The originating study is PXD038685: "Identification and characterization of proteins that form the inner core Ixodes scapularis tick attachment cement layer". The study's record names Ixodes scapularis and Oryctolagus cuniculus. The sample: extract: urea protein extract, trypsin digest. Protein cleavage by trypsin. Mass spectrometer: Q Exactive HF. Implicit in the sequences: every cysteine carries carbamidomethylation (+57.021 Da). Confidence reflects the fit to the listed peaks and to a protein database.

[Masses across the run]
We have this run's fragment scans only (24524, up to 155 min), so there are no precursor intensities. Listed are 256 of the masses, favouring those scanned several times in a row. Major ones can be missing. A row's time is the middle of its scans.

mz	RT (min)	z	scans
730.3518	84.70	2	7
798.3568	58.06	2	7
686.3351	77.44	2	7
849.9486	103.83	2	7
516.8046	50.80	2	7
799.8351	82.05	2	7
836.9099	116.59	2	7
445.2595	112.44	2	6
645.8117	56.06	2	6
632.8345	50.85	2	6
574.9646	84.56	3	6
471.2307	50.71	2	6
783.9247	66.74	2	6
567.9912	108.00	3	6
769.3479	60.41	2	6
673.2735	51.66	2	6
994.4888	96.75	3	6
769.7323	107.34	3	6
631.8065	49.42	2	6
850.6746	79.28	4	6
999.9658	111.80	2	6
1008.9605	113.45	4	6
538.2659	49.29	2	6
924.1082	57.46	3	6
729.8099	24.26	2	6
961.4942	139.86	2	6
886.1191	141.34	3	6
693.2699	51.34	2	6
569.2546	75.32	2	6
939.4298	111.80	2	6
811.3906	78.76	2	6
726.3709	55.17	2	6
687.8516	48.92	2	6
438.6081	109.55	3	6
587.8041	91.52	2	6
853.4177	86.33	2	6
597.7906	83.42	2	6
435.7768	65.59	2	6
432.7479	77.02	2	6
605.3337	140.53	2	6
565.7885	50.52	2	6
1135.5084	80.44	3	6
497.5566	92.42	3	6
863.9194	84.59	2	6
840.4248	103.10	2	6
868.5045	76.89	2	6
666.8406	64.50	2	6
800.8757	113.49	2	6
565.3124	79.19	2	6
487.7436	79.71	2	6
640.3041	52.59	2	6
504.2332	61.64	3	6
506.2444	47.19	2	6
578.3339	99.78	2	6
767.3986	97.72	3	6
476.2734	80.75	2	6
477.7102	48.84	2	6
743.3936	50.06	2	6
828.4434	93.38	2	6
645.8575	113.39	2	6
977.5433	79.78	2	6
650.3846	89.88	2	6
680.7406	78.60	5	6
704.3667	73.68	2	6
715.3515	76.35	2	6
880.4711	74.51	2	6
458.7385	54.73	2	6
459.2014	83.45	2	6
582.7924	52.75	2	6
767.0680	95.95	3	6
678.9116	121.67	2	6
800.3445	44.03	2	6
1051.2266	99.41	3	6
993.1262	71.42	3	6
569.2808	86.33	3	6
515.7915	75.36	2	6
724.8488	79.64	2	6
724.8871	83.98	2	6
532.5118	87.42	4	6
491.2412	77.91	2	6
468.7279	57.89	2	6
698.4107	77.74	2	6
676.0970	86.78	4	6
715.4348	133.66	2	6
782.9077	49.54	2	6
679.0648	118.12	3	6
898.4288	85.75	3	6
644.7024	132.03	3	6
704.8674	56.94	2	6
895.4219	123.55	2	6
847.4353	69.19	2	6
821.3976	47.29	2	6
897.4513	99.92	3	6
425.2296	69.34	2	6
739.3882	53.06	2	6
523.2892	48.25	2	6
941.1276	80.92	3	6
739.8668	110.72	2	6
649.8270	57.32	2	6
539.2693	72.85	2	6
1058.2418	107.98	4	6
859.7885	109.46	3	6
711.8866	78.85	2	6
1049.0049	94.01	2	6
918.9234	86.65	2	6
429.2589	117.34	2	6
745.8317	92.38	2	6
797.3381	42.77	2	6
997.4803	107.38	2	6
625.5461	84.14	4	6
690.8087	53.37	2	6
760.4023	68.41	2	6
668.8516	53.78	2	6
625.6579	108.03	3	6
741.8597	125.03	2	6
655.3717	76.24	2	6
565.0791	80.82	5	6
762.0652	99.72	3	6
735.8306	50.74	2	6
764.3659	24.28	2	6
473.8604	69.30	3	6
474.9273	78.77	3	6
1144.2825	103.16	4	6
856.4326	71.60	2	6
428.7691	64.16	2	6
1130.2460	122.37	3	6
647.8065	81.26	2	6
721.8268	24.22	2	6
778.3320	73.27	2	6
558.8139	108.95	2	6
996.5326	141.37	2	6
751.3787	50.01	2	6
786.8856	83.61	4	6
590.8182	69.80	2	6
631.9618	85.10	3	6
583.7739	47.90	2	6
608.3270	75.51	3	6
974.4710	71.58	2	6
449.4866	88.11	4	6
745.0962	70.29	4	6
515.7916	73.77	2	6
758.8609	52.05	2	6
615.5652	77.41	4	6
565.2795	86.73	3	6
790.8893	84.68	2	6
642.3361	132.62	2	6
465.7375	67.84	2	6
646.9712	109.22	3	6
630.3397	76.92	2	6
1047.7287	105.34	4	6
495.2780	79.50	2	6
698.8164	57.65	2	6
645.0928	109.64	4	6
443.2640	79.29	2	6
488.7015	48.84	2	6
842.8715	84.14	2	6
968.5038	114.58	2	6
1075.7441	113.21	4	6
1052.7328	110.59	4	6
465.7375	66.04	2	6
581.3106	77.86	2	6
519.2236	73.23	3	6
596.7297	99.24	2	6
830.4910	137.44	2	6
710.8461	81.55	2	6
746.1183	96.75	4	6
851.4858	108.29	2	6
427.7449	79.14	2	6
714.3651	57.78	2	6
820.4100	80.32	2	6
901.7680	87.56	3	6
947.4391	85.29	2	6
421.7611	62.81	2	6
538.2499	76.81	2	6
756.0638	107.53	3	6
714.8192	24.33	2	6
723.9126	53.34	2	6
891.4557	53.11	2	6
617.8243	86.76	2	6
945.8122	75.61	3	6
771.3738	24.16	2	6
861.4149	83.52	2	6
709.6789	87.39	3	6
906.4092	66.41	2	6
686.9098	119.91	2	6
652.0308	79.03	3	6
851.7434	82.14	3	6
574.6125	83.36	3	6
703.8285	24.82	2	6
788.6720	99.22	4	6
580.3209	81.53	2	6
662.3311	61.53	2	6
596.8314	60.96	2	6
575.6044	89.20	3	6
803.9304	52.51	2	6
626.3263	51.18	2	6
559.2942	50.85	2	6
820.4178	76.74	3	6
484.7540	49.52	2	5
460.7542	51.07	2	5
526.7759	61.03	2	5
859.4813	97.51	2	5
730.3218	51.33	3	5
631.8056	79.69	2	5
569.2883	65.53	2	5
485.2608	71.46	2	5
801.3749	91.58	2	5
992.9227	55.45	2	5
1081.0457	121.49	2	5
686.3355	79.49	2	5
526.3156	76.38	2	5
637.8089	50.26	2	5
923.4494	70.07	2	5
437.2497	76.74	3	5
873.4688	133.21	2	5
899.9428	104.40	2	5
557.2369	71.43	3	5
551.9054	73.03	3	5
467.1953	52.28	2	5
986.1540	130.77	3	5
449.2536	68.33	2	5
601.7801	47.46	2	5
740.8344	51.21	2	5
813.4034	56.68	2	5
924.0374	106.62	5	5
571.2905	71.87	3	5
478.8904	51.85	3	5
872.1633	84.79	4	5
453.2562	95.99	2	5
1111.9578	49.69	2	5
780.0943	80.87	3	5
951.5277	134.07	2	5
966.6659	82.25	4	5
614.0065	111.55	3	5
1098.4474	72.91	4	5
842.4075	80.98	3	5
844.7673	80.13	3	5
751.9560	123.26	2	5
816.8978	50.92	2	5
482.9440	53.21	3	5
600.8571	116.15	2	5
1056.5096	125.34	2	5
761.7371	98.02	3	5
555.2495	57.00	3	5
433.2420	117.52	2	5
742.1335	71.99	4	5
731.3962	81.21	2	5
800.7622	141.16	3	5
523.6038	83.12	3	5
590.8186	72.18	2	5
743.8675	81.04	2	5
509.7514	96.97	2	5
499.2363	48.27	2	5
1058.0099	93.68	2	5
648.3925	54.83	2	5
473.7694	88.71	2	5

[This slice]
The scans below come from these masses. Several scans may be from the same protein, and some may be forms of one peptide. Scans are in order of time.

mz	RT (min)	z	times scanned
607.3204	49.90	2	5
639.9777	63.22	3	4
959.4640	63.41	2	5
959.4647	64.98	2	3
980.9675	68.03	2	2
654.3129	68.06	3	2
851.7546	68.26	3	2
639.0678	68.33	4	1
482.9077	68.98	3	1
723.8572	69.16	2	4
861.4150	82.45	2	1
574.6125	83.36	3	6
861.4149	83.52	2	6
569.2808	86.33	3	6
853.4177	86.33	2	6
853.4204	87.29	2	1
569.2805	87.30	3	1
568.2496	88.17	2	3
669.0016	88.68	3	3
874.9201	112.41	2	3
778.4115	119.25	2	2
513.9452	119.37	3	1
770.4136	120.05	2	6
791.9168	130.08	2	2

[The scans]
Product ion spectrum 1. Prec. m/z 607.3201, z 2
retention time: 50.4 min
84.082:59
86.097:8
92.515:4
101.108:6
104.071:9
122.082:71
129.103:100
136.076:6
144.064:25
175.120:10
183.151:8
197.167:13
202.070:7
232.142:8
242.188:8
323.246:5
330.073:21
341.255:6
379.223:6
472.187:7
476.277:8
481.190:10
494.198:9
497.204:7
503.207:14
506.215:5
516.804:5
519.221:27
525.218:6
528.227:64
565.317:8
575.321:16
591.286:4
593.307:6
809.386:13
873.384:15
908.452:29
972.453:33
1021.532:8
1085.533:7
Ranked matches:
1) KIVSEM(+15.99)AYTR (strong, 90%)
Protein: Putative vitellogenin-1 (A0A4D5RGV6)
Ion assignments: 84.082 is imm(K-17), 86.097 is imm(L/I), 101.108 is a1, 136.076 is imm(Y), 175.120 is y1, 242.188 is b2, 323.246 is b3-18, 341.255 is b3, 575.321 is precursor-64^2, 593.307 is y5-64, 809.386 is y7-64, 873.384 is y7, 908.452 is y8-64, 972.453 is y8, 1085.533 is y9

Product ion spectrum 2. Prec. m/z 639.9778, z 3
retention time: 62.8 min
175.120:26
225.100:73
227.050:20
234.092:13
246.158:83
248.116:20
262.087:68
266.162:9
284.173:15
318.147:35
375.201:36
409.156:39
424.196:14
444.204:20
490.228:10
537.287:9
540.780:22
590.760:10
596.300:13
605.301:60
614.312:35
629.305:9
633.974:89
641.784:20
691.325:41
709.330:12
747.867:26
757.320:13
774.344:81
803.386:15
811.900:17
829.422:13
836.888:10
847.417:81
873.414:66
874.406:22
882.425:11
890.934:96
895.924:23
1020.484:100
Ranked matches:
1) HSAQIGDESFSIRDEAR (very strong, 99%)
Protein: Putative vitellogenin-1 (A0A4D5RGV6)
Ion assignments: 175.120 is y1, 225.100 is b2, 246.158 is y2, 375.201 is y3, 424.196 is b4, 490.228 is y4, 537.287 is b5, 540.780 is y9^2, 596.300 is y10-18^2, 605.301 is y10^2, 629.305 is y5-17, 633.974 is precursor-18^3, 691.325 is y12^2, 709.330 is b7, 747.867 is y13^2, 803.386 is y14-17^2, 811.900 is y14^2, 829.422 is y7-17, 836.888 is b15^2, 847.417 is y15^2, 882.425 is y16-17^2, 890.934 is y16^2

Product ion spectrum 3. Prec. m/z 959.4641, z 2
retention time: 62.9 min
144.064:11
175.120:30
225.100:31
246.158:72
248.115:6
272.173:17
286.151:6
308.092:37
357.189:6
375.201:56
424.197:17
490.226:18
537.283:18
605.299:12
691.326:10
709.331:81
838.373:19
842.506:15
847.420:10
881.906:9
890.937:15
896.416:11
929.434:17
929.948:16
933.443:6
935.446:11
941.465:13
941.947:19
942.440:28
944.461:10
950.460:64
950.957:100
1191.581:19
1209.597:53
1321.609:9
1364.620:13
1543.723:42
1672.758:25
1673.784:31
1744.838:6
Same neutral mass as scan 2, at another charge and at about the same time. Shared peaks include scan 2's y1, y2, y3, y4, y10^2, y12^2, y15^2 and y16^2.
Ranked matches:
1) HSAQIGDESFSIRDEAR (very strong, 99%)
Protein: Putative vitellogenin-1 (A0A4D5RGV6)
Ion assignments: 175.120 is y1, 225.100 is b2, 246.158 is y2, 357.189 is y3-18, 375.201 is y3, 424.197 is b4, 490.226 is y4, 537.283 is b5, 605.299 is y10^2, 691.326 is y12^2, 709.331 is b7, 838.373 is b8, 847.420 is y15^2, 890.937 is y16^2, 950.460 is precursor-18^2, 950.957 is precursor-17^2, 1191.581 is y10-18, 1209.597 is y10, 1364.620 is y12-17, 1543.723 is b14, 1672.758 is b15

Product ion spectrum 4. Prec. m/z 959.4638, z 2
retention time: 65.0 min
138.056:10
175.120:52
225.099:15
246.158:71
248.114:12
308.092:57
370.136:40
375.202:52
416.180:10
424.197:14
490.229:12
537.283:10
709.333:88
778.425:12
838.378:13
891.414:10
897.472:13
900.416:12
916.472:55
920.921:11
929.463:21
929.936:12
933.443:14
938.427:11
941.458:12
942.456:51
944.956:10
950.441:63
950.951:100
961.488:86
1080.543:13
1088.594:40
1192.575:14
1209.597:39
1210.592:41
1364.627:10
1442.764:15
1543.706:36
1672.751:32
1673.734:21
Same precursor as scan 3, but 2 min later. Recurring here: that scan's b7, b8, b15, y1, y2, y3, y4 and y10.
Ranked matches:
1) HSAQIGDESFSIRDEAR (very strong, 99%)
Protein: Putative vitellogenin-1 (A0A4D5RGV6)
Ion assignments: 175.120 is y1, 225.099 is b2, 246.158 is y2, 375.202 is y3, 424.197 is b4, 490.229 is y4, 537.283 is b5, 709.333 is b7, 838.378 is b8, 950.951 is precursor-17^2, 1080.543 is y9, 1192.575 is y10-17, 1209.597 is y10, 1210.592 is y10 iso1, 1364.627 is y12-17, 1672.751 is b15

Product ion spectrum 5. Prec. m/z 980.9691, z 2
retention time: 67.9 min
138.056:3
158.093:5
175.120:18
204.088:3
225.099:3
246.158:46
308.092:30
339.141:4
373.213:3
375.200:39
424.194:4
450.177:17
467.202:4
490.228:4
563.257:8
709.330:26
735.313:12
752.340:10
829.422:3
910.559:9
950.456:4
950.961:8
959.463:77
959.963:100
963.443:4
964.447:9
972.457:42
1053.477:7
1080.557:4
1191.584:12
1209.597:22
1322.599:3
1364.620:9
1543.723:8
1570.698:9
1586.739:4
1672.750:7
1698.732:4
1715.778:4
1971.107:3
Relative to scan 3, the neutral mass is about 43.01 Da heavier. The peaks in common include that scan's y1, y2, y3, y4 and y10. Shifted by that mass: scan 3's b4 to 467.202, b7 to 752.340, b14 to 1586.739, b15 to 1715.778.
Ranked matches:
1) (+43.01)-HSAQIGDESFSIRDEAR (weak, 60%)
2) other (weak, 40%)
Protein: Putative vitellogenin-1 (A0A4D5RGV6), if the peptide is right
Ion assignments: 158.093 is y1-17, 175.120 is y1, 246.158 is y2, 339.141 is b3, 375.200 is y3, 450.177 is b4-17, 467.202 is b4, 490.228 is y4, 563.257 is b5-17, 735.313 is b7-17, 752.340 is b7, 829.422 is y7-17, 972.457 is precursor-17^2, 1080.557 is y9, 1191.584 is y10-18, 1209.597 is y10, 1364.620 is y12-17, 1586.739 is b14, 1698.732 is b15-17, 1715.778 is b15

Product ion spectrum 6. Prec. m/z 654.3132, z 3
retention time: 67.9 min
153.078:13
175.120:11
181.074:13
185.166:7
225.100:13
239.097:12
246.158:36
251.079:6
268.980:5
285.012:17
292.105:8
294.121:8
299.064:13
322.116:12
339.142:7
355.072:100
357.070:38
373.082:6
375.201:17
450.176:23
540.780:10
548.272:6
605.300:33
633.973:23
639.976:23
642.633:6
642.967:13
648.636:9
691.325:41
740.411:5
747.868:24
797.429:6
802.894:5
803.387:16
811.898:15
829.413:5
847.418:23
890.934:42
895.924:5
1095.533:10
Relative to scan 3, this peptide measures about 43.00 Da heavier. Recurring here: scan 3's y1, y2, y3, y10^2, y12^2, y15^2 and y16^2.
Ranked matches:
1) (+43.01)-HSAQIGDESFSIRDEAR (strong, 90%)
Protein: Putative vitellogenin-1 (A0A4D5RGV6)
Ion assignments: 153.078 is a1, 175.120 is y1, 181.074 is b1, 225.100 is b4-18^2, 246.158 is y2, 339.142 is b3, 375.201 is y3, 450.176 is b4-17, 540.780 is y9^2, 605.300 is y10^2, 648.636 is precursor-17^3, 691.325 is y12^2, 747.868 is y13^2, 802.894 is y14-18^2, 803.387 is y14-17^2, 811.898 is y14^2, 847.418 is y15^2, 890.934 is y16^2

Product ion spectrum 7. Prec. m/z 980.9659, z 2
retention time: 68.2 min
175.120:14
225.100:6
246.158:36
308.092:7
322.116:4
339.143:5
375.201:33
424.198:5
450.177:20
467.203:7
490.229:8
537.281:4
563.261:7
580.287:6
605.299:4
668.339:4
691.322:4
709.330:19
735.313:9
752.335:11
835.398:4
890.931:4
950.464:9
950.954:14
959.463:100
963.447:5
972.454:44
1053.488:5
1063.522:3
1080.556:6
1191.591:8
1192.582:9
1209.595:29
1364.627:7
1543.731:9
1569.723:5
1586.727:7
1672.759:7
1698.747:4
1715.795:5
Same neutral mass as scan 6, in a different charge state and at about the same time. Shared peaks include that scan's b3, y1, y2, y3, y10^2, y12^2 and y16^2.
Ranked matches:
1) (+43.01)-HSAQIGDESFSIRDEAR (strong, 85%)
2) other (very weak, 15%)
Protein: Putative vitellogenin-1 (A0A4D5RGV6)
Ion assignments: 175.120 is y1, 246.158 is y2, 339.143 is b3, 375.201 is y3, 450.177 is b4-17, 467.203 is b4, 490.229 is y4, 563.261 is b5-17, 580.287 is b5, 605.299 is y10^2, 691.322 is y12^2, 735.313 is b7-17, 752.335 is b7, 890.931 is y16^2, 972.454 is precursor-17^2, 1063.522 is y9-17, 1080.556 is y9, 1191.591 is y10-18, 1209.595 is y10, 1364.627 is y12-17, 1586.727 is b14, 1698.747 is b15-17

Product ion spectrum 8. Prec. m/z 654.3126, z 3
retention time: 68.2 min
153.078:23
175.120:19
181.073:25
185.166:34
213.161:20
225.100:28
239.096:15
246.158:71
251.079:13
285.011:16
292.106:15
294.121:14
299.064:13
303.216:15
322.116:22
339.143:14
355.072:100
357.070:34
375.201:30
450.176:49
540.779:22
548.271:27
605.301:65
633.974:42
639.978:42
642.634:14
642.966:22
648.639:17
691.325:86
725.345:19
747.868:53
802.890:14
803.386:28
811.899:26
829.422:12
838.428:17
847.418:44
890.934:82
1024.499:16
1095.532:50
Same neutral mass as scan 7, at another charge and at about the same time. Shared peaks include scan 7's b3, y1, y2, y3, y10^2, y12^2 and y16^2.
Ranked matches:
1) (+43.01)-HSAQIGDESFSIRDEAR (strong, 90%)
Protein: Putative vitellogenin-1 (A0A4D5RGV6)
Ion assignments: 153.078 is a1, 175.120 is y1, 181.073 is b1, 225.100 is b4-18^2, 246.158 is y2, 339.143 is b3, 375.201 is y3, 450.176 is b4-17, 540.779 is y9^2, 605.301 is y10^2, 648.639 is precursor-17^3, 691.325 is y12^2, 747.868 is y13^2, 802.890 is y14-18^2, 803.386 is y14-17^2, 811.899 is y14^2, 829.422 is y7-17, 847.418 is y15^2, 890.934 is y16^2

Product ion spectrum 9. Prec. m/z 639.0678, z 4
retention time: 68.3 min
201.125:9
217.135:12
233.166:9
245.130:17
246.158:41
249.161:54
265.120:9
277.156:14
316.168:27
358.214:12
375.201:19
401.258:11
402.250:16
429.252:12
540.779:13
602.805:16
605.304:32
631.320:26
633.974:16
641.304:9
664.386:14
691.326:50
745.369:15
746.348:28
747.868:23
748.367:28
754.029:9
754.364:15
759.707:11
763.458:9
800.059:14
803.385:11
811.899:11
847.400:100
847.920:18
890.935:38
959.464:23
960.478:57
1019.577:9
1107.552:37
Compared with scan 6, the neutral mass is about 592.32 Da heavier. Shared peaks include that scan's y2, y3, y9^2, y10^2, y12^2, y13^2, y14^2 and y16^2.
Ranked matches:
1) IYTSK(+43.01)HSAQIGDESFSIRDEAR (moderate, 75%)
2) (+43.01)-IYTSKHSAQIGDESFSIRDEAR (very weak, 10%)
3) other (very weak, 15%)
Too few site-determining ions to place the modification firmly.
Protein: Putative vitellogenin-1 (A0A4D5RGV6)
Ion assignments, assuming the first: 201.125 is internal SI, 246.158 is y2, 249.161 is a2, 265.120 is internal YT, 277.156 is b2, 375.201 is y3, 540.779 is y9^2, 605.304 is y10^2, 691.326 is y12^2, 747.868 is y13^2, 748.367 is y13^2 iso1, 759.707 is y20^3, 803.385 is y14-17^2, 811.899 is y14^2, 890.935 is y16^2, 959.464 is y17^2

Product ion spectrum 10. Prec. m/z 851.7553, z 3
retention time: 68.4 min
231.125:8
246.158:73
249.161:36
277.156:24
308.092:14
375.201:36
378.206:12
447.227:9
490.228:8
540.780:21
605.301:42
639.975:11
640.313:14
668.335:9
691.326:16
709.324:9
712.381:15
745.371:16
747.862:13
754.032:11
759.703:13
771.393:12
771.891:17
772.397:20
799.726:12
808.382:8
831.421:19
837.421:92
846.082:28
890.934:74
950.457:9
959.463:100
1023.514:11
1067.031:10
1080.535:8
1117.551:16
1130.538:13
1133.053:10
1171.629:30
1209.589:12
Compared with scan 6, the neutral mass is about 592.33 Da heavier. Recurring here: that scan's y2, y3, y9^2, y10^2, y12^2, y13^2 and y16^2.
Ranked matches:
1) (+43.01)-IYTSKHSAQIGDESFSIRDEAR (strong, 85%)
2) IYTSK(+43.01)HSAQIGDESFSIRDEAR (very weak, 5%)
Too few site-determining ions to place the modification firmly.
Protein: Putative vitellogenin-1 (A0A4D5RGV6)
Ion assignments, assuming the first: 246.158 is y2, 375.201 is y3, 490.228 is y4, 540.780 is y9^2, 605.301 is y10^2, 691.326 is y12^2, 745.371 is y20^3, 747.862 is y13^2, 799.726 is y21^3, 846.082 is precursor-17^3, 890.934 is y16^2, 950.457 is y17-18^2, 959.463 is y17^2, 1023.514 is y18^2, 1067.031 is y19^2, 1117.551 is y20^2, 1209.589 is y10

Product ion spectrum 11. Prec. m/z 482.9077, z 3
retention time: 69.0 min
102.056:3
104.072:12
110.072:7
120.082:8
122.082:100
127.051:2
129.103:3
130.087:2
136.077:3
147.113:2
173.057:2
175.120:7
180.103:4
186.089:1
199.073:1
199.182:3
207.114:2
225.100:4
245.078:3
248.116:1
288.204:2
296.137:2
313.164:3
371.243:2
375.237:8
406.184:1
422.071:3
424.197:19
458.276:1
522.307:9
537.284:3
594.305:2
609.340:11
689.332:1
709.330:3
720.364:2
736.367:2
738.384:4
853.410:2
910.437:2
Relative to scan 2, this peptide measures about 471.21 Da lighter. Recurring here: scan 2's b2, b4, b5, b7 and y1.
Ranked matches:
1) HSAQIGDESFSIR (very strong, 99%)
Protein: Putative vitellogenin-1 (A0A4D5RGV6)
Ion assignments: 102.056 is imm(E), 110.072 is imm(H), 120.082 is imm(F), 175.120 is y1, 225.100 is b2, 288.204 is y2, 296.137 is b3, 375.237 is y3, 406.184 is b4-18, 424.197 is b4, 522.307 is y4, 537.284 is b5, 594.305 is b6, 609.340 is y5, 709.330 is b7, 738.384 is y6, 853.410 is y7, 910.437 is y8

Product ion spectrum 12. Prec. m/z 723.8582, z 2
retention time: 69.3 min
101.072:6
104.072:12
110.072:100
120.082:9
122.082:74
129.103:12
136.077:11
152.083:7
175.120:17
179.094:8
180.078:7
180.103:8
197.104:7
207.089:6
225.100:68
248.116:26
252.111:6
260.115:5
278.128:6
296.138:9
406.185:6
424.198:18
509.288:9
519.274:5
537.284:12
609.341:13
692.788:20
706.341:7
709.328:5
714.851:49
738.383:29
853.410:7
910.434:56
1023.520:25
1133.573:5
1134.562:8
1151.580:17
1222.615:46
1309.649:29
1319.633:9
Same neutral mass as scan 11, in a different charge state and at about the same time. The peaks in common include that scan's b4, b5, b7, y1, y5, y6, y7 and y8.
Ranked matches:
1) HSAQIGDESFSIR (very strong, 99%)
Protein: Putative vitellogenin-1 (A0A4D5RGV6)
Ion assignments: 101.072 is imm(Q), 110.072 is imm(H), 120.082 is imm(F), 175.120 is y1, 197.104 is a2, 207.089 is b2-18, 225.100 is b2, 278.128 is b3-18, 296.138 is b3, 406.185 is b4-18, 424.198 is b4, 509.288 is a5, 519.274 is b5-18, 537.284 is b5, 609.341 is y5, 709.328 is b7, 714.851 is precursor-18^2, 738.383 is y6, 853.410 is y7, 910.434 is y8, 1023.520 is y9, 1133.573 is y10-18, 1151.580 is y10, 1222.615 is y11, 1309.649 is y12

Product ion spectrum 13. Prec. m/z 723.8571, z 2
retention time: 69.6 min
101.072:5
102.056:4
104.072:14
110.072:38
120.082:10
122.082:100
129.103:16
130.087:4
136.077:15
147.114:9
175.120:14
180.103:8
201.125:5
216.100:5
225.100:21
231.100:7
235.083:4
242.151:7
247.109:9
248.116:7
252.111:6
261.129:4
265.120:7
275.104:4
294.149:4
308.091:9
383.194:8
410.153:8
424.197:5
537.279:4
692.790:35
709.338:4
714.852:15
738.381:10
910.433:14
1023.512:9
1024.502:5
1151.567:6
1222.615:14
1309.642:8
Same neutral mass as scan 11, in a different charge state. Recurring here: that scan's b2, b4, b5, b7, y1, y6 and y8.
Ranked matches:
1) HSAQIGDESFSIR (very strong, 99%)
Protein: Putative vitellogenin-1 (A0A4D5RGV6)
Ion assignments: 101.072 is imm(Q), 102.056 is imm(E), 110.072 is imm(H), 120.082 is imm(F), 175.120 is y1, 225.100 is b2, 424.197 is b4, 537.279 is b5, 709.338 is b7, 714.852 is precursor-18^2, 738.381 is y6, 910.433 is y8, 1023.512 is y9, 1151.567 is y10, 1222.615 is y11, 1309.642 is y12

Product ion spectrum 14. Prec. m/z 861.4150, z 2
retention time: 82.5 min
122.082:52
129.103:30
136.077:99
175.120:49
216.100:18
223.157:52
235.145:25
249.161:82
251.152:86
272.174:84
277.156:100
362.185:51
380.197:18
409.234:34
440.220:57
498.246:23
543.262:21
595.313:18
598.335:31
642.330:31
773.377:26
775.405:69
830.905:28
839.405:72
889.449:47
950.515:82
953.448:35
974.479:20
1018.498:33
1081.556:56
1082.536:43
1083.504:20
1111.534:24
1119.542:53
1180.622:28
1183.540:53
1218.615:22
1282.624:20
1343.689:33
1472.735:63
Ranked matches:
1) LYYVTENPM(+15.99)WHPR (very strong, 99%)
Protein: Putative vitellogenin-1 (A0A4D5RGV6)
Ion assignments: 136.077 is imm(Y), 175.120 is y1, 249.161 is a2, 272.174 is y2, 277.156 is b2, 409.234 is y3, 440.220 is b3, 595.313 is y4, 775.405 is y6-64, 839.405 is y6, 889.449 is y7-64, 953.448 is y7, 1018.498 is y8-64, 1119.542 is y9-64, 1183.540 is y9, 1218.615 is y10-64

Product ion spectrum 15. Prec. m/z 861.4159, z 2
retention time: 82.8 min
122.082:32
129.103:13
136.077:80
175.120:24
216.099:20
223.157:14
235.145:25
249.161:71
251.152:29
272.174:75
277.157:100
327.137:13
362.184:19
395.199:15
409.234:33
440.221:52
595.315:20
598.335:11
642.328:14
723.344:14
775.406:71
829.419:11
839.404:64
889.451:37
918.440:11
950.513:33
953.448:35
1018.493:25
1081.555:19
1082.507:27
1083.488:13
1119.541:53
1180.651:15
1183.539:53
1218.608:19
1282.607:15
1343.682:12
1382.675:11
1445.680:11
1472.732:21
The same precursor as scan 14 and at about the same time. Recurring here: scan 14's b3, y1, y2, y3, y4, y6, y7 and y9.
Ranked matches:
1) LYYVTENPM(+15.99)WHPR (very strong, 99%)
Protein: Putative vitellogenin-1 (A0A4D5RGV6)
Ion assignments: 136.077 is imm(Y), 175.120 is y1, 249.161 is a2, 272.174 is y2, 277.157 is b2, 327.137 is internal YY, 409.234 is y3, 440.221 is b3, 595.315 is y4, 723.344 is y11^2, 775.406 is y6-64, 829.419 is precursor-64^2, 839.404 is y6, 889.451 is y7-64, 953.448 is y7, 1018.493 is y8-64, 1119.541 is y9-64, 1183.539 is y9, 1218.608 is y10-64, 1282.607 is y10, 1445.680 is y11

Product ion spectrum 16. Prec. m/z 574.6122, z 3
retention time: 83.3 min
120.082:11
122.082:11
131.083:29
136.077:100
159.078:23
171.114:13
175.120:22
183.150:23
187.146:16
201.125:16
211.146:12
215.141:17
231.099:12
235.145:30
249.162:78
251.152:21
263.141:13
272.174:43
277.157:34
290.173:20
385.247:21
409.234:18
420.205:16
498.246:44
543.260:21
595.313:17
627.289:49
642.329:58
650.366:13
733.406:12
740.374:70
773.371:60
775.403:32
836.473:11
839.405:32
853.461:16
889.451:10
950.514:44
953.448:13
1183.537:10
Same neutral mass as scan 14, in a different charge state. Shared peaks include that scan's b2, y1, y2, y3, y4, y6, y7 and y9.
Ranked matches:
1) LYYVTENPM(+15.99)WHPR (very strong, 99%)
Protein: Putative vitellogenin-1 (A0A4D5RGV6)
Ion assignments: 136.077 is imm(Y), 175.120 is y1, 249.162 is a2, 272.174 is y2, 277.157 is b2, 409.234 is y3, 420.205 is y6^2, 595.313 is y4, 775.403 is y6-64, 839.405 is y6, 889.451 is y7-64, 953.448 is y7, 1183.537 is y9
Probably mixed in: HLEYVMPIIEGHER, 3+, precursor 574.96. Ions: 251.152 is b2, 498.246 is y4, 543.260 is b4, 627.289 is y5, 642.329 is b5, 740.374 is y6, 773.371 is b6, 853.461 is y7, 950.514 is y8

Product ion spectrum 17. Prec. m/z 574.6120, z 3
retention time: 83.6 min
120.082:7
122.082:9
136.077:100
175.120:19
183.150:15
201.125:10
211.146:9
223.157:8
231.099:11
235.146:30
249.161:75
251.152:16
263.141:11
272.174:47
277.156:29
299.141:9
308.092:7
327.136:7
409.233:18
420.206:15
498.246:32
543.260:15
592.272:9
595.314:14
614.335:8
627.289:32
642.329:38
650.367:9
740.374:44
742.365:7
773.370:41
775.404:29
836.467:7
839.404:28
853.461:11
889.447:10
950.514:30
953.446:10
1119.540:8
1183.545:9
Same precursor as scan 16 and at about the same time. Recurring here: scan 16's y1, y2, y3, y4, y6, y6^2, y7 and y9.
Ranked matches:
1) LYYVTENPM(+15.99)WHPR (very strong, 99%)
Protein: Putative vitellogenin-1 (A0A4D5RGV6)
Ion assignments: 136.077 is imm(Y), 175.120 is y1, 201.125 is internal VT, 231.099 is internal TE, 235.146 is internal YV-28, 249.161 is a2, 263.141 is internal YV, 272.174 is y2, 277.156 is b2, 299.141 is internal YY-28, 327.136 is internal YY, 409.233 is y3, 420.206 is y6^2, 592.272 is y9^2, 595.314 is y4, 775.404 is y6-64, 839.404 is y6, 889.447 is y7-64, 953.446 is y7, 1119.540 is y9-64, 1183.545 is y9
Probably mixed in: HLEYVMPIIEGHER, 3+, precursor 574.96. Ions: 251.152 is b2, 498.246 is y4, 543.260 is b4, 627.289 is y5, 642.329 is b5, 740.374 is y6, 773.370 is b6, 853.461 is y7, 950.514 is y8

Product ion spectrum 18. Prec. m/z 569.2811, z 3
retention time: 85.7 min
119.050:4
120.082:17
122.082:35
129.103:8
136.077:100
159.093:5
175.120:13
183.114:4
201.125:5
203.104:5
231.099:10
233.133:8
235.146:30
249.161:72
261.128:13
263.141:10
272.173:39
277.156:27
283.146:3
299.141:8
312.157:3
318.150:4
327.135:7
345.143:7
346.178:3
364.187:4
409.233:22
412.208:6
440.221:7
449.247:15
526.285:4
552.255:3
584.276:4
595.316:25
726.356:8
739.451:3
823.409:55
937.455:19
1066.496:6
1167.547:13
Relative to scan 17, this peptide measures about 15.99 Da lighter. Recurring here: that scan's b2, y1, y2, y3 and y4. Shifted by that mass, divided by the ion's charge: that scan's y6 to 823.409, y6^2 to 412.208, y7 to 937.455, y9 to 1167.547, y9^2 to 584.276.
Ranked matches:
1) LYYVTENPMWHPR (very strong, 99%)
Protein: Putative vitellogenin-1 (A0A4D5RGV6)
Ion assignments: 136.077 is imm(Y), 159.093 is imm(W), 175.120 is y1, 183.114 is internal VT-18, 201.125 is internal VT, 203.104 is internal TE-28, 231.099 is internal TE, 235.146 is internal YV-28, 249.161 is a2, 263.141 is internal YV, 272.173 is y2, 277.156 is b2, 299.141 is internal YY-28, 327.135 is internal YY, 345.143 is internal TEN, 346.178 is internal YVT-18, 364.187 is internal YVT, 409.233 is y3, 412.208 is y6^2, 440.221 is b3, 584.276 is y9^2, 595.316 is y4, 726.356 is y5, 823.409 is y6, 937.455 is y7, 1066.496 is y8, 1167.547 is y9

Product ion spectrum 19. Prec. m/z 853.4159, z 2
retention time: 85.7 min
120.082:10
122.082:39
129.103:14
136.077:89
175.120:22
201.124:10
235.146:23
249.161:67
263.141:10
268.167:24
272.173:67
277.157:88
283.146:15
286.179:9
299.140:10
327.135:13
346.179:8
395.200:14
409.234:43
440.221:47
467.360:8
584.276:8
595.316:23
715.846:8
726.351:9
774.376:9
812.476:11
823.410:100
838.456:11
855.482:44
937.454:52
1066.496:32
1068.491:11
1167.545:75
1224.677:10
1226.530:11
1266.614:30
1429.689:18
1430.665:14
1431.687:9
The same neutral mass as scan 18, at another charge and at about the same time. Recurring here: that scan's y3, y4, y5, y6, y7, y8, y9 and y9^2.
Ranked matches:
1) LYYVTENPMWHPR (very strong, 99%)
Protein: Putative vitellogenin-1 (A0A4D5RGV6)
Ion assignments: 136.077 is imm(Y), 175.120 is y1, 201.124 is internal VT, 235.146 is internal YV-28, 249.161 is a2, 263.141 is internal YV, 272.173 is y2, 277.157 is b2, 299.140 is internal YY-28, 327.135 is internal YY, 409.234 is y3, 440.221 is b3, 584.276 is y9^2, 595.316 is y4, 726.351 is y5, 823.410 is y6, 937.454 is y7, 1066.496 is y8, 1167.545 is y9, 1266.614 is y10, 1429.689 is y11

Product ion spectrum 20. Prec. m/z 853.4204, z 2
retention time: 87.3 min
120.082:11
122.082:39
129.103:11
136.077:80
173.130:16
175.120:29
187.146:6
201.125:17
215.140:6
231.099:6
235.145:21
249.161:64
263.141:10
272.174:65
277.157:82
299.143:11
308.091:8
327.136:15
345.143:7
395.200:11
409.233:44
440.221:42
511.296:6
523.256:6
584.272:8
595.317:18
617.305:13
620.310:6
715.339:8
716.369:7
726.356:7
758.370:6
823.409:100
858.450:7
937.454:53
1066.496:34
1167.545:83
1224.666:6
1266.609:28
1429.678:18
The same neutral mass as scan 18, in a different charge state, but 2 min later. Shared peaks include that scan's y3, y4, y5, y6, y7, y8, y9 and y9^2.
Ranked matches:
1) LYYVTENPMWHPR (very strong, 99%)
Protein: Putative vitellogenin-1 (A0A4D5RGV6)
Ion assignments: 136.077 is imm(Y), 173.130 is internal VT-28, 175.120 is y1, 201.125 is internal VT, 231.099 is internal TE, 235.145 is internal YV-28, 249.161 is a2, 263.141 is internal YV, 272.174 is y2, 277.157 is b2, 299.143 is internal YY-28, 327.136 is internal YY, 345.143 is internal TEN, 409.233 is y3, 440.221 is b3, 584.272 is y9^2, 595.317 is y4, 715.339 is y11^2, 726.356 is y5, 823.409 is y6, 937.454 is y7, 1066.496 is y8, 1167.545 is y9, 1266.609 is y10, 1429.678 is y11

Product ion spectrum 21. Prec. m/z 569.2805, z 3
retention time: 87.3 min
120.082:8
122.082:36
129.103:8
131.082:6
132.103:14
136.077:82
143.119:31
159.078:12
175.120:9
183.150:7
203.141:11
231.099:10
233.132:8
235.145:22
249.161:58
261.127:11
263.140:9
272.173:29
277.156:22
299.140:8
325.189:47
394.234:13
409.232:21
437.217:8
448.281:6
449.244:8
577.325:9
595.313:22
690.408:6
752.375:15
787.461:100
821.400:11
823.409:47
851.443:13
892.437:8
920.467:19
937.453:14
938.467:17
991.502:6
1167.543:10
Same precursor as scan 18, but 2 min later. Shared peaks include that scan's b2, y1, y2, y3, y4, y6, y7 and y9.
Ranked matches:
1) LYYVTENPMWHPR (very strong, 99%)
Protein: Putative vitellogenin-1 (A0A4D5RGV6)
Ion assignments: 136.077 is imm(Y), 175.120 is y1, 249.161 is a2, 272.173 is y2, 277.156 is b2, 409.232 is y3, 595.313 is y4, 823.409 is y6, 937.453 is y7, 1167.543 is y9

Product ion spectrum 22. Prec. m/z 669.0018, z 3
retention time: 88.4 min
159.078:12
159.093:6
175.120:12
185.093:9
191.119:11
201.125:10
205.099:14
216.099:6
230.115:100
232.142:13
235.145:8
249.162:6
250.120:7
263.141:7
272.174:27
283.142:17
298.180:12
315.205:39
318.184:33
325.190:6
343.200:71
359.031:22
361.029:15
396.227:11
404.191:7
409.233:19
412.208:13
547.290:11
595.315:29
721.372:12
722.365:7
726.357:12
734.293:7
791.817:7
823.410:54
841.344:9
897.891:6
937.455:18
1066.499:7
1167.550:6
Relative to scan 20, this peptide measures about 299.16 Da heavier. Shared peaks include scan 20's y2, y3, y4, y5, y6, y7, y8 and y9.
Ranked matches:
1) QK(+43.01)LYYVTENPMWHPR (weak, 60%)
2) (+43.01)-QKLYYVTENPMWHPR (very weak, 25%)
3) other (very weak, 15%)
Too few site-determining ions to place the modification firmly.
Protein: Putative vitellogenin-1 (A0A4D5RGV6)
Ion assignments, assuming the first: 159.093 is imm(W), 175.120 is y1, 272.174 is y2, 283.142 is b2-17, 396.227 is b3-17, 409.233 is y3, 412.208 is y6^2, 595.315 is y4, 721.372 is b5-18, 726.357 is y5, 823.410 is y6, 937.455 is y7, 1066.499 is y8, 1167.550 is y9

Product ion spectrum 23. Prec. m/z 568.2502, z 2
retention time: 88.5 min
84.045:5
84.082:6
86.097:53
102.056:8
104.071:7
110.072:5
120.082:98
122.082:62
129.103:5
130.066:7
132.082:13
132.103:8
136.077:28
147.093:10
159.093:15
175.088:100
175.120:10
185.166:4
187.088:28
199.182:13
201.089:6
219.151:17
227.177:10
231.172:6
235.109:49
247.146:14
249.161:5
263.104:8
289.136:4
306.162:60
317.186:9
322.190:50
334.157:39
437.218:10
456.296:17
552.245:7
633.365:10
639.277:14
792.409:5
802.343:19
Ranked matches:
1) FWYSN(+0.98)DFR (very strong, 99%)
Protein: Putative vitellogenin-1 (A0A4D5RGV6)
Ion assignments: 120.082 is imm(F), 136.077 is imm(Y), 159.093 is imm(W), 175.120 is y1, 235.109 is internal DF-28, 263.104 is internal DF, 306.162 is a2, 322.190 is y2, 334.157 is b2, 437.218 is y3, 552.245 is y4, 639.277 is y5, 802.343 is y6

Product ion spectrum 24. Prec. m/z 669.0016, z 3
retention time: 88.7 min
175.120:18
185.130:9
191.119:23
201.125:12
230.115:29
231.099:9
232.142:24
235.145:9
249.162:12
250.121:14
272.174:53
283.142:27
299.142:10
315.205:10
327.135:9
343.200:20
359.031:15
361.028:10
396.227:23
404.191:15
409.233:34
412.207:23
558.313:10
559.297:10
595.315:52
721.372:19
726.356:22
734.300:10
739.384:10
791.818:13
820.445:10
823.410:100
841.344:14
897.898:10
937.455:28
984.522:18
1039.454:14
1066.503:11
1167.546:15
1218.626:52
Ranked matches:
1) QK(+43.01)LYYVTENPMWHPR (weak, 45%)
2) (+43.01)-QKLYYVTENPMWHPR (weak, 45%)
3) other (very weak, 10%)
Too few site-determining ions to place the modification firmly.
Protein: Putative vitellogenin-1 (A0A4D5RGV6)
Ion assignments, assuming the first: 175.120 is y1, 201.125 is internal VT, 231.099 is internal TE, 272.174 is y2, 283.142 is b2-17, 299.142 is internal YY-28, 327.135 is internal YY, 396.227 is b3-17, 409.233 is y3, 412.207 is y6^2, 558.313 is b4-18, 559.297 is b4-17, 595.315 is y4, 721.372 is b5-18, 726.356 is y5, 739.384 is b5, 820.445 is b6-18, 823.410 is y6, 937.455 is y7, 1066.503 is y8, 1167.546 is y9

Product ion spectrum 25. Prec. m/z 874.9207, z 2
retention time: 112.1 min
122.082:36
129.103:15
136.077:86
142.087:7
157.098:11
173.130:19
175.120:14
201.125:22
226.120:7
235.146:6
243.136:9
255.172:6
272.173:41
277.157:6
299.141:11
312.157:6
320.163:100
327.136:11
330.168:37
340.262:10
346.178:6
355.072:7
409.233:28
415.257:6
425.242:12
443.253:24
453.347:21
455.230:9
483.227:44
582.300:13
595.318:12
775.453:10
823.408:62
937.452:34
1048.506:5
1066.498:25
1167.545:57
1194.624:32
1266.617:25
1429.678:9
Compared with scan 20, the neutral mass is about 43.00 Da heavier. Recurring here: that scan's y3, y4, y6, y7, y8, y9, y10 and y11. Moved by the same mass: that scan's b2 to 320.163, b3 to 483.227.
Ranked matches:
1) (+43.01)-LYYVTENPMWHPR (strong, 90%)
Protein: Putative vitellogenin-1 (A0A4D5RGV6)
Ion assignments: 129.103 is a1, 136.077 is imm(Y), 157.098 is b1, 173.130 is internal VT-28, 175.120 is y1, 201.125 is internal VT, 272.173 is y2, 299.141 is internal YY-28, 312.157 is internal VTE-18, 320.163 is b2, 327.136 is internal YY, 330.168 is internal VTE, 409.233 is y3, 455.230 is a3, 483.227 is b3, 582.300 is b4, 595.318 is y4, 823.408 is y6, 937.452 is y7, 1066.498 is y8, 1167.545 is y9, 1266.617 is y10, 1429.678 is y11

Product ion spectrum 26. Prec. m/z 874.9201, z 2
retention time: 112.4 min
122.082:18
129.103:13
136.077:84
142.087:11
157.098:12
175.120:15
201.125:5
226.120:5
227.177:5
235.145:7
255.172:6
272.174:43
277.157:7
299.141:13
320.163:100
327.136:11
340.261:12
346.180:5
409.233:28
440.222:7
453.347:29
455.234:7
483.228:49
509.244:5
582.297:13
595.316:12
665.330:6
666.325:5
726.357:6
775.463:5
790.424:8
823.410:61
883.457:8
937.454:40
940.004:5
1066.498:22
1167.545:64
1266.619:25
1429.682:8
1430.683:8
The same precursor as scan 25 and at about the same time. Recurring here: scan 25's y3, y4, y6, y7, y8, y9, y10 and y11.
Ranked matches:
1) (+43.01)-LYYVTENPMWHPR (strong, 90%)
Protein: Putative vitellogenin-1 (A0A4D5RGV6)
Ion assignments: 129.103 is a1, 136.077 is imm(Y), 157.098 is b1, 175.120 is y1, 201.125 is internal VT, 272.174 is y2, 299.141 is internal YY-28, 320.163 is b2, 327.136 is internal YY, 409.233 is y3, 455.234 is a3, 483.228 is b3, 582.297 is b4, 595.316 is y4, 665.330 is b5-18, 726.357 is y5, 823.410 is y6, 937.454 is y7, 1066.498 is y8, 1167.545 is y9, 1266.619 is y10, 1429.682 is y11, 1430.683 is y11 iso1

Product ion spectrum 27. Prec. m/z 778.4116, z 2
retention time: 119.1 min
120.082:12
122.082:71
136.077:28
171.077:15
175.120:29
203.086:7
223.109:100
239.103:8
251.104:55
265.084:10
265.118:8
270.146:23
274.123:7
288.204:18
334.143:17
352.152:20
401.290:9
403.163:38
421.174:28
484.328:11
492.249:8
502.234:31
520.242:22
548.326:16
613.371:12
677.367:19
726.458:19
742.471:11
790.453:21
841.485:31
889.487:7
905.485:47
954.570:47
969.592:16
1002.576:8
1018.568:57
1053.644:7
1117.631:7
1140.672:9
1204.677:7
Ranked matches:
1) SYTSVIDLEM(+15.99)ILR (very strong, 99%)
Protein: Putative vitellogenin-1 (A0A4D5RGV6)
Ion assignments: 136.077 is imm(Y), 175.120 is y1, 223.109 is a2, 251.104 is b2, 265.118 is internal YT, 288.204 is y2, 334.143 is b3-18, 352.152 is b3, 401.290 is y3, 421.174 is b4-18, 484.328 is y4-64, 520.242 is b5-18, 548.326 is y4, 613.371 is y5-64, 677.367 is y5, 726.458 is y6-64, 790.453 is y6, 841.485 is y7-64, 905.485 is y7, 954.570 is y8-64, 1018.568 is y8, 1053.644 is y9-64, 1117.631 is y9, 1140.672 is y10-64, 1204.677 is y10

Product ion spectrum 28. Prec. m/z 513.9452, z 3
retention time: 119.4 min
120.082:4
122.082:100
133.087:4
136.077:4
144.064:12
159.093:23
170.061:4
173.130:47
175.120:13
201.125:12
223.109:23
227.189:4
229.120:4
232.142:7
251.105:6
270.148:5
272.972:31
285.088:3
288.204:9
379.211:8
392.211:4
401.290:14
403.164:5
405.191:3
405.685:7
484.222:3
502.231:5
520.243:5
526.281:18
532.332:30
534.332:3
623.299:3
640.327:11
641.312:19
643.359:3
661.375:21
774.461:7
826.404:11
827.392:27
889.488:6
Relative to scan 27, this peptide measures about 15.99 Da lighter. Shared peaks include that scan's b2, y1, y2 and y3. Moved by the same mass: scan 27's y4 to 532.332, y5 to 661.375, y6 to 774.461, y7 to 889.488.
Ranked matches:
1) SYTSVIDLEMILR (very strong, 99%)
Protein: Putative vitellogenin-1 (A0A4D5RGV6)
Ion assignments: 136.077 is imm(Y), 175.120 is y1, 223.109 is a2, 251.105 is b2, 288.204 is y2, 401.290 is y3, 520.243 is b5-18, 532.332 is y4, 643.359 is y5-18, 661.375 is y5, 774.461 is y6, 889.488 is y7

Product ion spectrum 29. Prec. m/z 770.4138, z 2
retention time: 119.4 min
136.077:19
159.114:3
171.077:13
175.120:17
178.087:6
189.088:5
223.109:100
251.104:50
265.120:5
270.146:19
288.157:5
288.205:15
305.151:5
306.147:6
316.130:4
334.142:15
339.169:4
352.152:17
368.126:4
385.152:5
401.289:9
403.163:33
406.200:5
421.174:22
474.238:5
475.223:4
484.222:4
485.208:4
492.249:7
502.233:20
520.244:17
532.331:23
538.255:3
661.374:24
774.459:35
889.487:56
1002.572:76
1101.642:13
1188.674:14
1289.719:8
The same neutral mass as scan 28, in a different charge state and at about the same time. The peaks in common include scan 28's b2, y1, y2, y3, y4, y5, y6 and y7.
Ranked matches:
1) SYTSVIDLEMILR (very strong, 99%)
Protein: Putative vitellogenin-1 (A0A4D5RGV6)
Ion assignments: 136.077 is imm(Y), 171.077 is internal TS-18, 175.120 is y1, 189.088 is internal TS, 223.109 is a2, 251.104 is b2, 265.120 is internal YT, 270.146 is internal TSV-18, 288.157 is internal TSV, 288.205 is y2, 334.142 is b3-18, 352.152 is b3, 401.289 is y3, 421.174 is b4-18, 520.244 is b5-18, 532.331 is y4, 538.255 is b5, 661.374 is y5, 774.459 is y6, 889.487 is y7, 1002.572 is y8, 1101.642 is y9, 1188.674 is y10, 1289.719 is y11

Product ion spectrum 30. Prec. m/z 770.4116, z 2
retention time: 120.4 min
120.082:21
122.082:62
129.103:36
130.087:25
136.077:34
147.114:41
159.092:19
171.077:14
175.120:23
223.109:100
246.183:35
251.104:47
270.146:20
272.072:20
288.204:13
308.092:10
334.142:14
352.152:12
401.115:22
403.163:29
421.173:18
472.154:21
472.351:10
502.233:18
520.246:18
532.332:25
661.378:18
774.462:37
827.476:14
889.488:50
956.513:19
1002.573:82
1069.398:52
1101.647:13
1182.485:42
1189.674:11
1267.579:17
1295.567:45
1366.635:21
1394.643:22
The same precursor as scan 29. Recurring here: scan 29's y1, y2, y4, y5, y6, y7, y8 and y9.
Ranked matches:
1) SYTSVIDLEMILR (very strong, 99%)
Protein: Putative vitellogenin-1 (A0A4D5RGV6)
Ion assignments: 136.077 is imm(Y), 175.120 is y1, 223.109 is a2, 251.104 is b2, 288.204 is y2, 334.142 is b3-18, 352.152 is b3, 421.173 is b4-18, 520.246 is b5-18, 532.332 is y4, 661.378 is y5, 774.462 is y6, 889.488 is y7, 1002.573 is y8, 1101.647 is y9

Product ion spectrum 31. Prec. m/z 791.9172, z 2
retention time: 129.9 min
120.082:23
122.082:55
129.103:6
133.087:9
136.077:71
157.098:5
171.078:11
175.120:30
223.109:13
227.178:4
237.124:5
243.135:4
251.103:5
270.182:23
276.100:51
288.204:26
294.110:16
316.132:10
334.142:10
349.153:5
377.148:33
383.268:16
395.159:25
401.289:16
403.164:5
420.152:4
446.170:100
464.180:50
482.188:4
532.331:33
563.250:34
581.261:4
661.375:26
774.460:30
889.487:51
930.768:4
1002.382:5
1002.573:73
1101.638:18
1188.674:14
Compared with scan 28, this peptide measures about 43.01 Da heavier. Shared peaks include scan 28's y1, y2, y3, y4, y5, y6 and y7. Shifted by that mass: scan 28's b2 to 294.110.
Ranked matches:
1) (+43.01)-SYTSVIDLEMILR (strong, 90%)
Protein: Putative vitellogenin-1 (A0A4D5RGV6)
Ion assignments: 136.077 is imm(Y), 175.120 is y1, 227.178 is internal IL, 243.135 is internal LE, 276.100 is b2-18, 288.204 is y2, 294.110 is b2, 377.148 is b3-18, 395.159 is b3, 401.289 is y3, 464.180 is b4-18, 482.188 is b4, 532.331 is y4, 563.250 is b5-18, 581.261 is b5, 661.375 is y5, 774.460 is y6, 889.487 is y7, 1002.573 is y8, 1101.638 is y9, 1188.674 is y10

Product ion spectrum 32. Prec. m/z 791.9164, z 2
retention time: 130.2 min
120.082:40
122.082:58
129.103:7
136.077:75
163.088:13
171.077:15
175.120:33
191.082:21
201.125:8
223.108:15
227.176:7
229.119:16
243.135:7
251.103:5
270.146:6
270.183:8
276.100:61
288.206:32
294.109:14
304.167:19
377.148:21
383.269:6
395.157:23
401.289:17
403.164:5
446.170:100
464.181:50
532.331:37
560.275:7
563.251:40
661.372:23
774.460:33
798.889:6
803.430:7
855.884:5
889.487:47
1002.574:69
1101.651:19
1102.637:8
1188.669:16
The same precursor as scan 31 and at about the same time. The peaks in common include scan 31's y3, y4, y5, y6, y7, y8, y9 and y10.
Ranked matches:
1) (+43.01)-SYTSVIDLEMILR (strong, 90%)
Protein: Putative vitellogenin-1 (A0A4D5RGV6)
Ion assignments: 136.077 is imm(Y), 175.120 is y1, 201.125 is internal ID-28, 227.176 is internal IL, 229.119 is internal ID, 243.135 is internal LE, 276.100 is b2-18, 288.206 is y2, 294.109 is b2, 377.148 is b3-18, 395.157 is b3, 401.289 is y3, 464.181 is b4-18, 532.331 is y4, 563.251 is b5-18, 661.372 is y5, 774.460 is y6, 889.487 is y7, 1002.574 is y8, 1101.651 is y9, 1188.669 is y10

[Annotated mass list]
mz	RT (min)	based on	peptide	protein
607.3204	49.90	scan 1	KIVSEM(+15.99)AYTR	Putative vitellogenin-1 (A0A4D5RGV6)
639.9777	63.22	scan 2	HSAQIGDESFSIRDEAR	Putative vitellogenin-1 (A0A4D5RGV6)
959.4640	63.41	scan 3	HSAQIGDESFSIRDEAR	Putative vitellogenin-1 (A0A4D5RGV6)
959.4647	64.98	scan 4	HSAQIGDESFSIRDEAR	Putative vitellogenin-1 (A0A4D5RGV6)
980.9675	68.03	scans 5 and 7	(+43.01)-HSAQIGDESFSIRDEAR	Putative vitellogenin-1 (A0A4D5RGV6)
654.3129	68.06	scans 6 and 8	(+43.01)-HSAQIGDESFSIRDEAR	Putative vitellogenin-1 (A0A4D5RGV6)
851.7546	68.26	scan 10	(+43.01)-IYTSKHSAQIGDESFSIRDEAR (site uncertain)	Putative vitellogenin-1 (A0A4D5RGV6)
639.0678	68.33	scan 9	IYTSK(+43.01)HSAQIGDESFSIRDEAR (site uncertain)	Putative vitellogenin-1 (A0A4D5RGV6)
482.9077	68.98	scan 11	HSAQIGDESFSIR	Putative vitellogenin-1 (A0A4D5RGV6)
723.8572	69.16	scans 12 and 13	HSAQIGDESFSIR	Putative vitellogenin-1 (A0A4D5RGV6)
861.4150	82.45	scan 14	LYYVTENPM(+15.99)WHPR	Putative vitellogenin-1 (A0A4D5RGV6)
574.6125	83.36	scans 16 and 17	LYYVTENPM(+15.99)WHPR	Putative vitellogenin-1 (A0A4D5RGV6)
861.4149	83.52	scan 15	LYYVTENPM(+15.99)WHPR	Putative vitellogenin-1 (A0A4D5RGV6)
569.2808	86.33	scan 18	LYYVTENPMWHPR	Putative vitellogenin-1 (A0A4D5RGV6)
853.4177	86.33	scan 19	LYYVTENPMWHPR	Putative vitellogenin-1 (A0A4D5RGV6)
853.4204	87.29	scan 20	LYYVTENPMWHPR	Putative vitellogenin-1 (A0A4D5RGV6)
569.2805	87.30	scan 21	LYYVTENPMWHPR	Putative vitellogenin-1 (A0A4D5RGV6)
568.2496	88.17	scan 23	FWYSN(+0.98)DFR	Putative vitellogenin-1 (A0A4D5RGV6)
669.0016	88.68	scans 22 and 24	QK(+43.01)LYYVTENPMWHPR (site uncertain)	Putative vitellogenin-1 (A0A4D5RGV6)
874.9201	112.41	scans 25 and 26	(+43.01)-LYYVTENPMWHPR	Putative vitellogenin-1 (A0A4D5RGV6)
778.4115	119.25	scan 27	SYTSVIDLEM(+15.99)ILR	Putative vitellogenin-1 (A0A4D5RGV6)
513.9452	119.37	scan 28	SYTSVIDLEMILR	Putative vitellogenin-1 (A0A4D5RGV6)
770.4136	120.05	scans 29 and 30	SYTSVIDLEMILR	Putative vitellogenin-1 (A0A4D5RGV6)
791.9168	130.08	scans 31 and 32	(+43.01)-SYTSVIDLEMILR	Putative vitellogenin-1 (A0A4D5RGV6)

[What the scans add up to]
- Scans 1, 2, 3, 4, 6, 7, 8, 9, 10, 11, 12, 13, 14, 15, 16, 17, 18, 19, 20, 21, 22, 23, 24, 25, 26, 27, 28, 29, 30, 31 and 32: 8 peptides of Putative vitellogenin-1 (A0A4D5RGV6). These scans cover residues 1049-1071, 1106-1140 and 1146-1155 of its 1693 residues. Scan 5 may belong here too.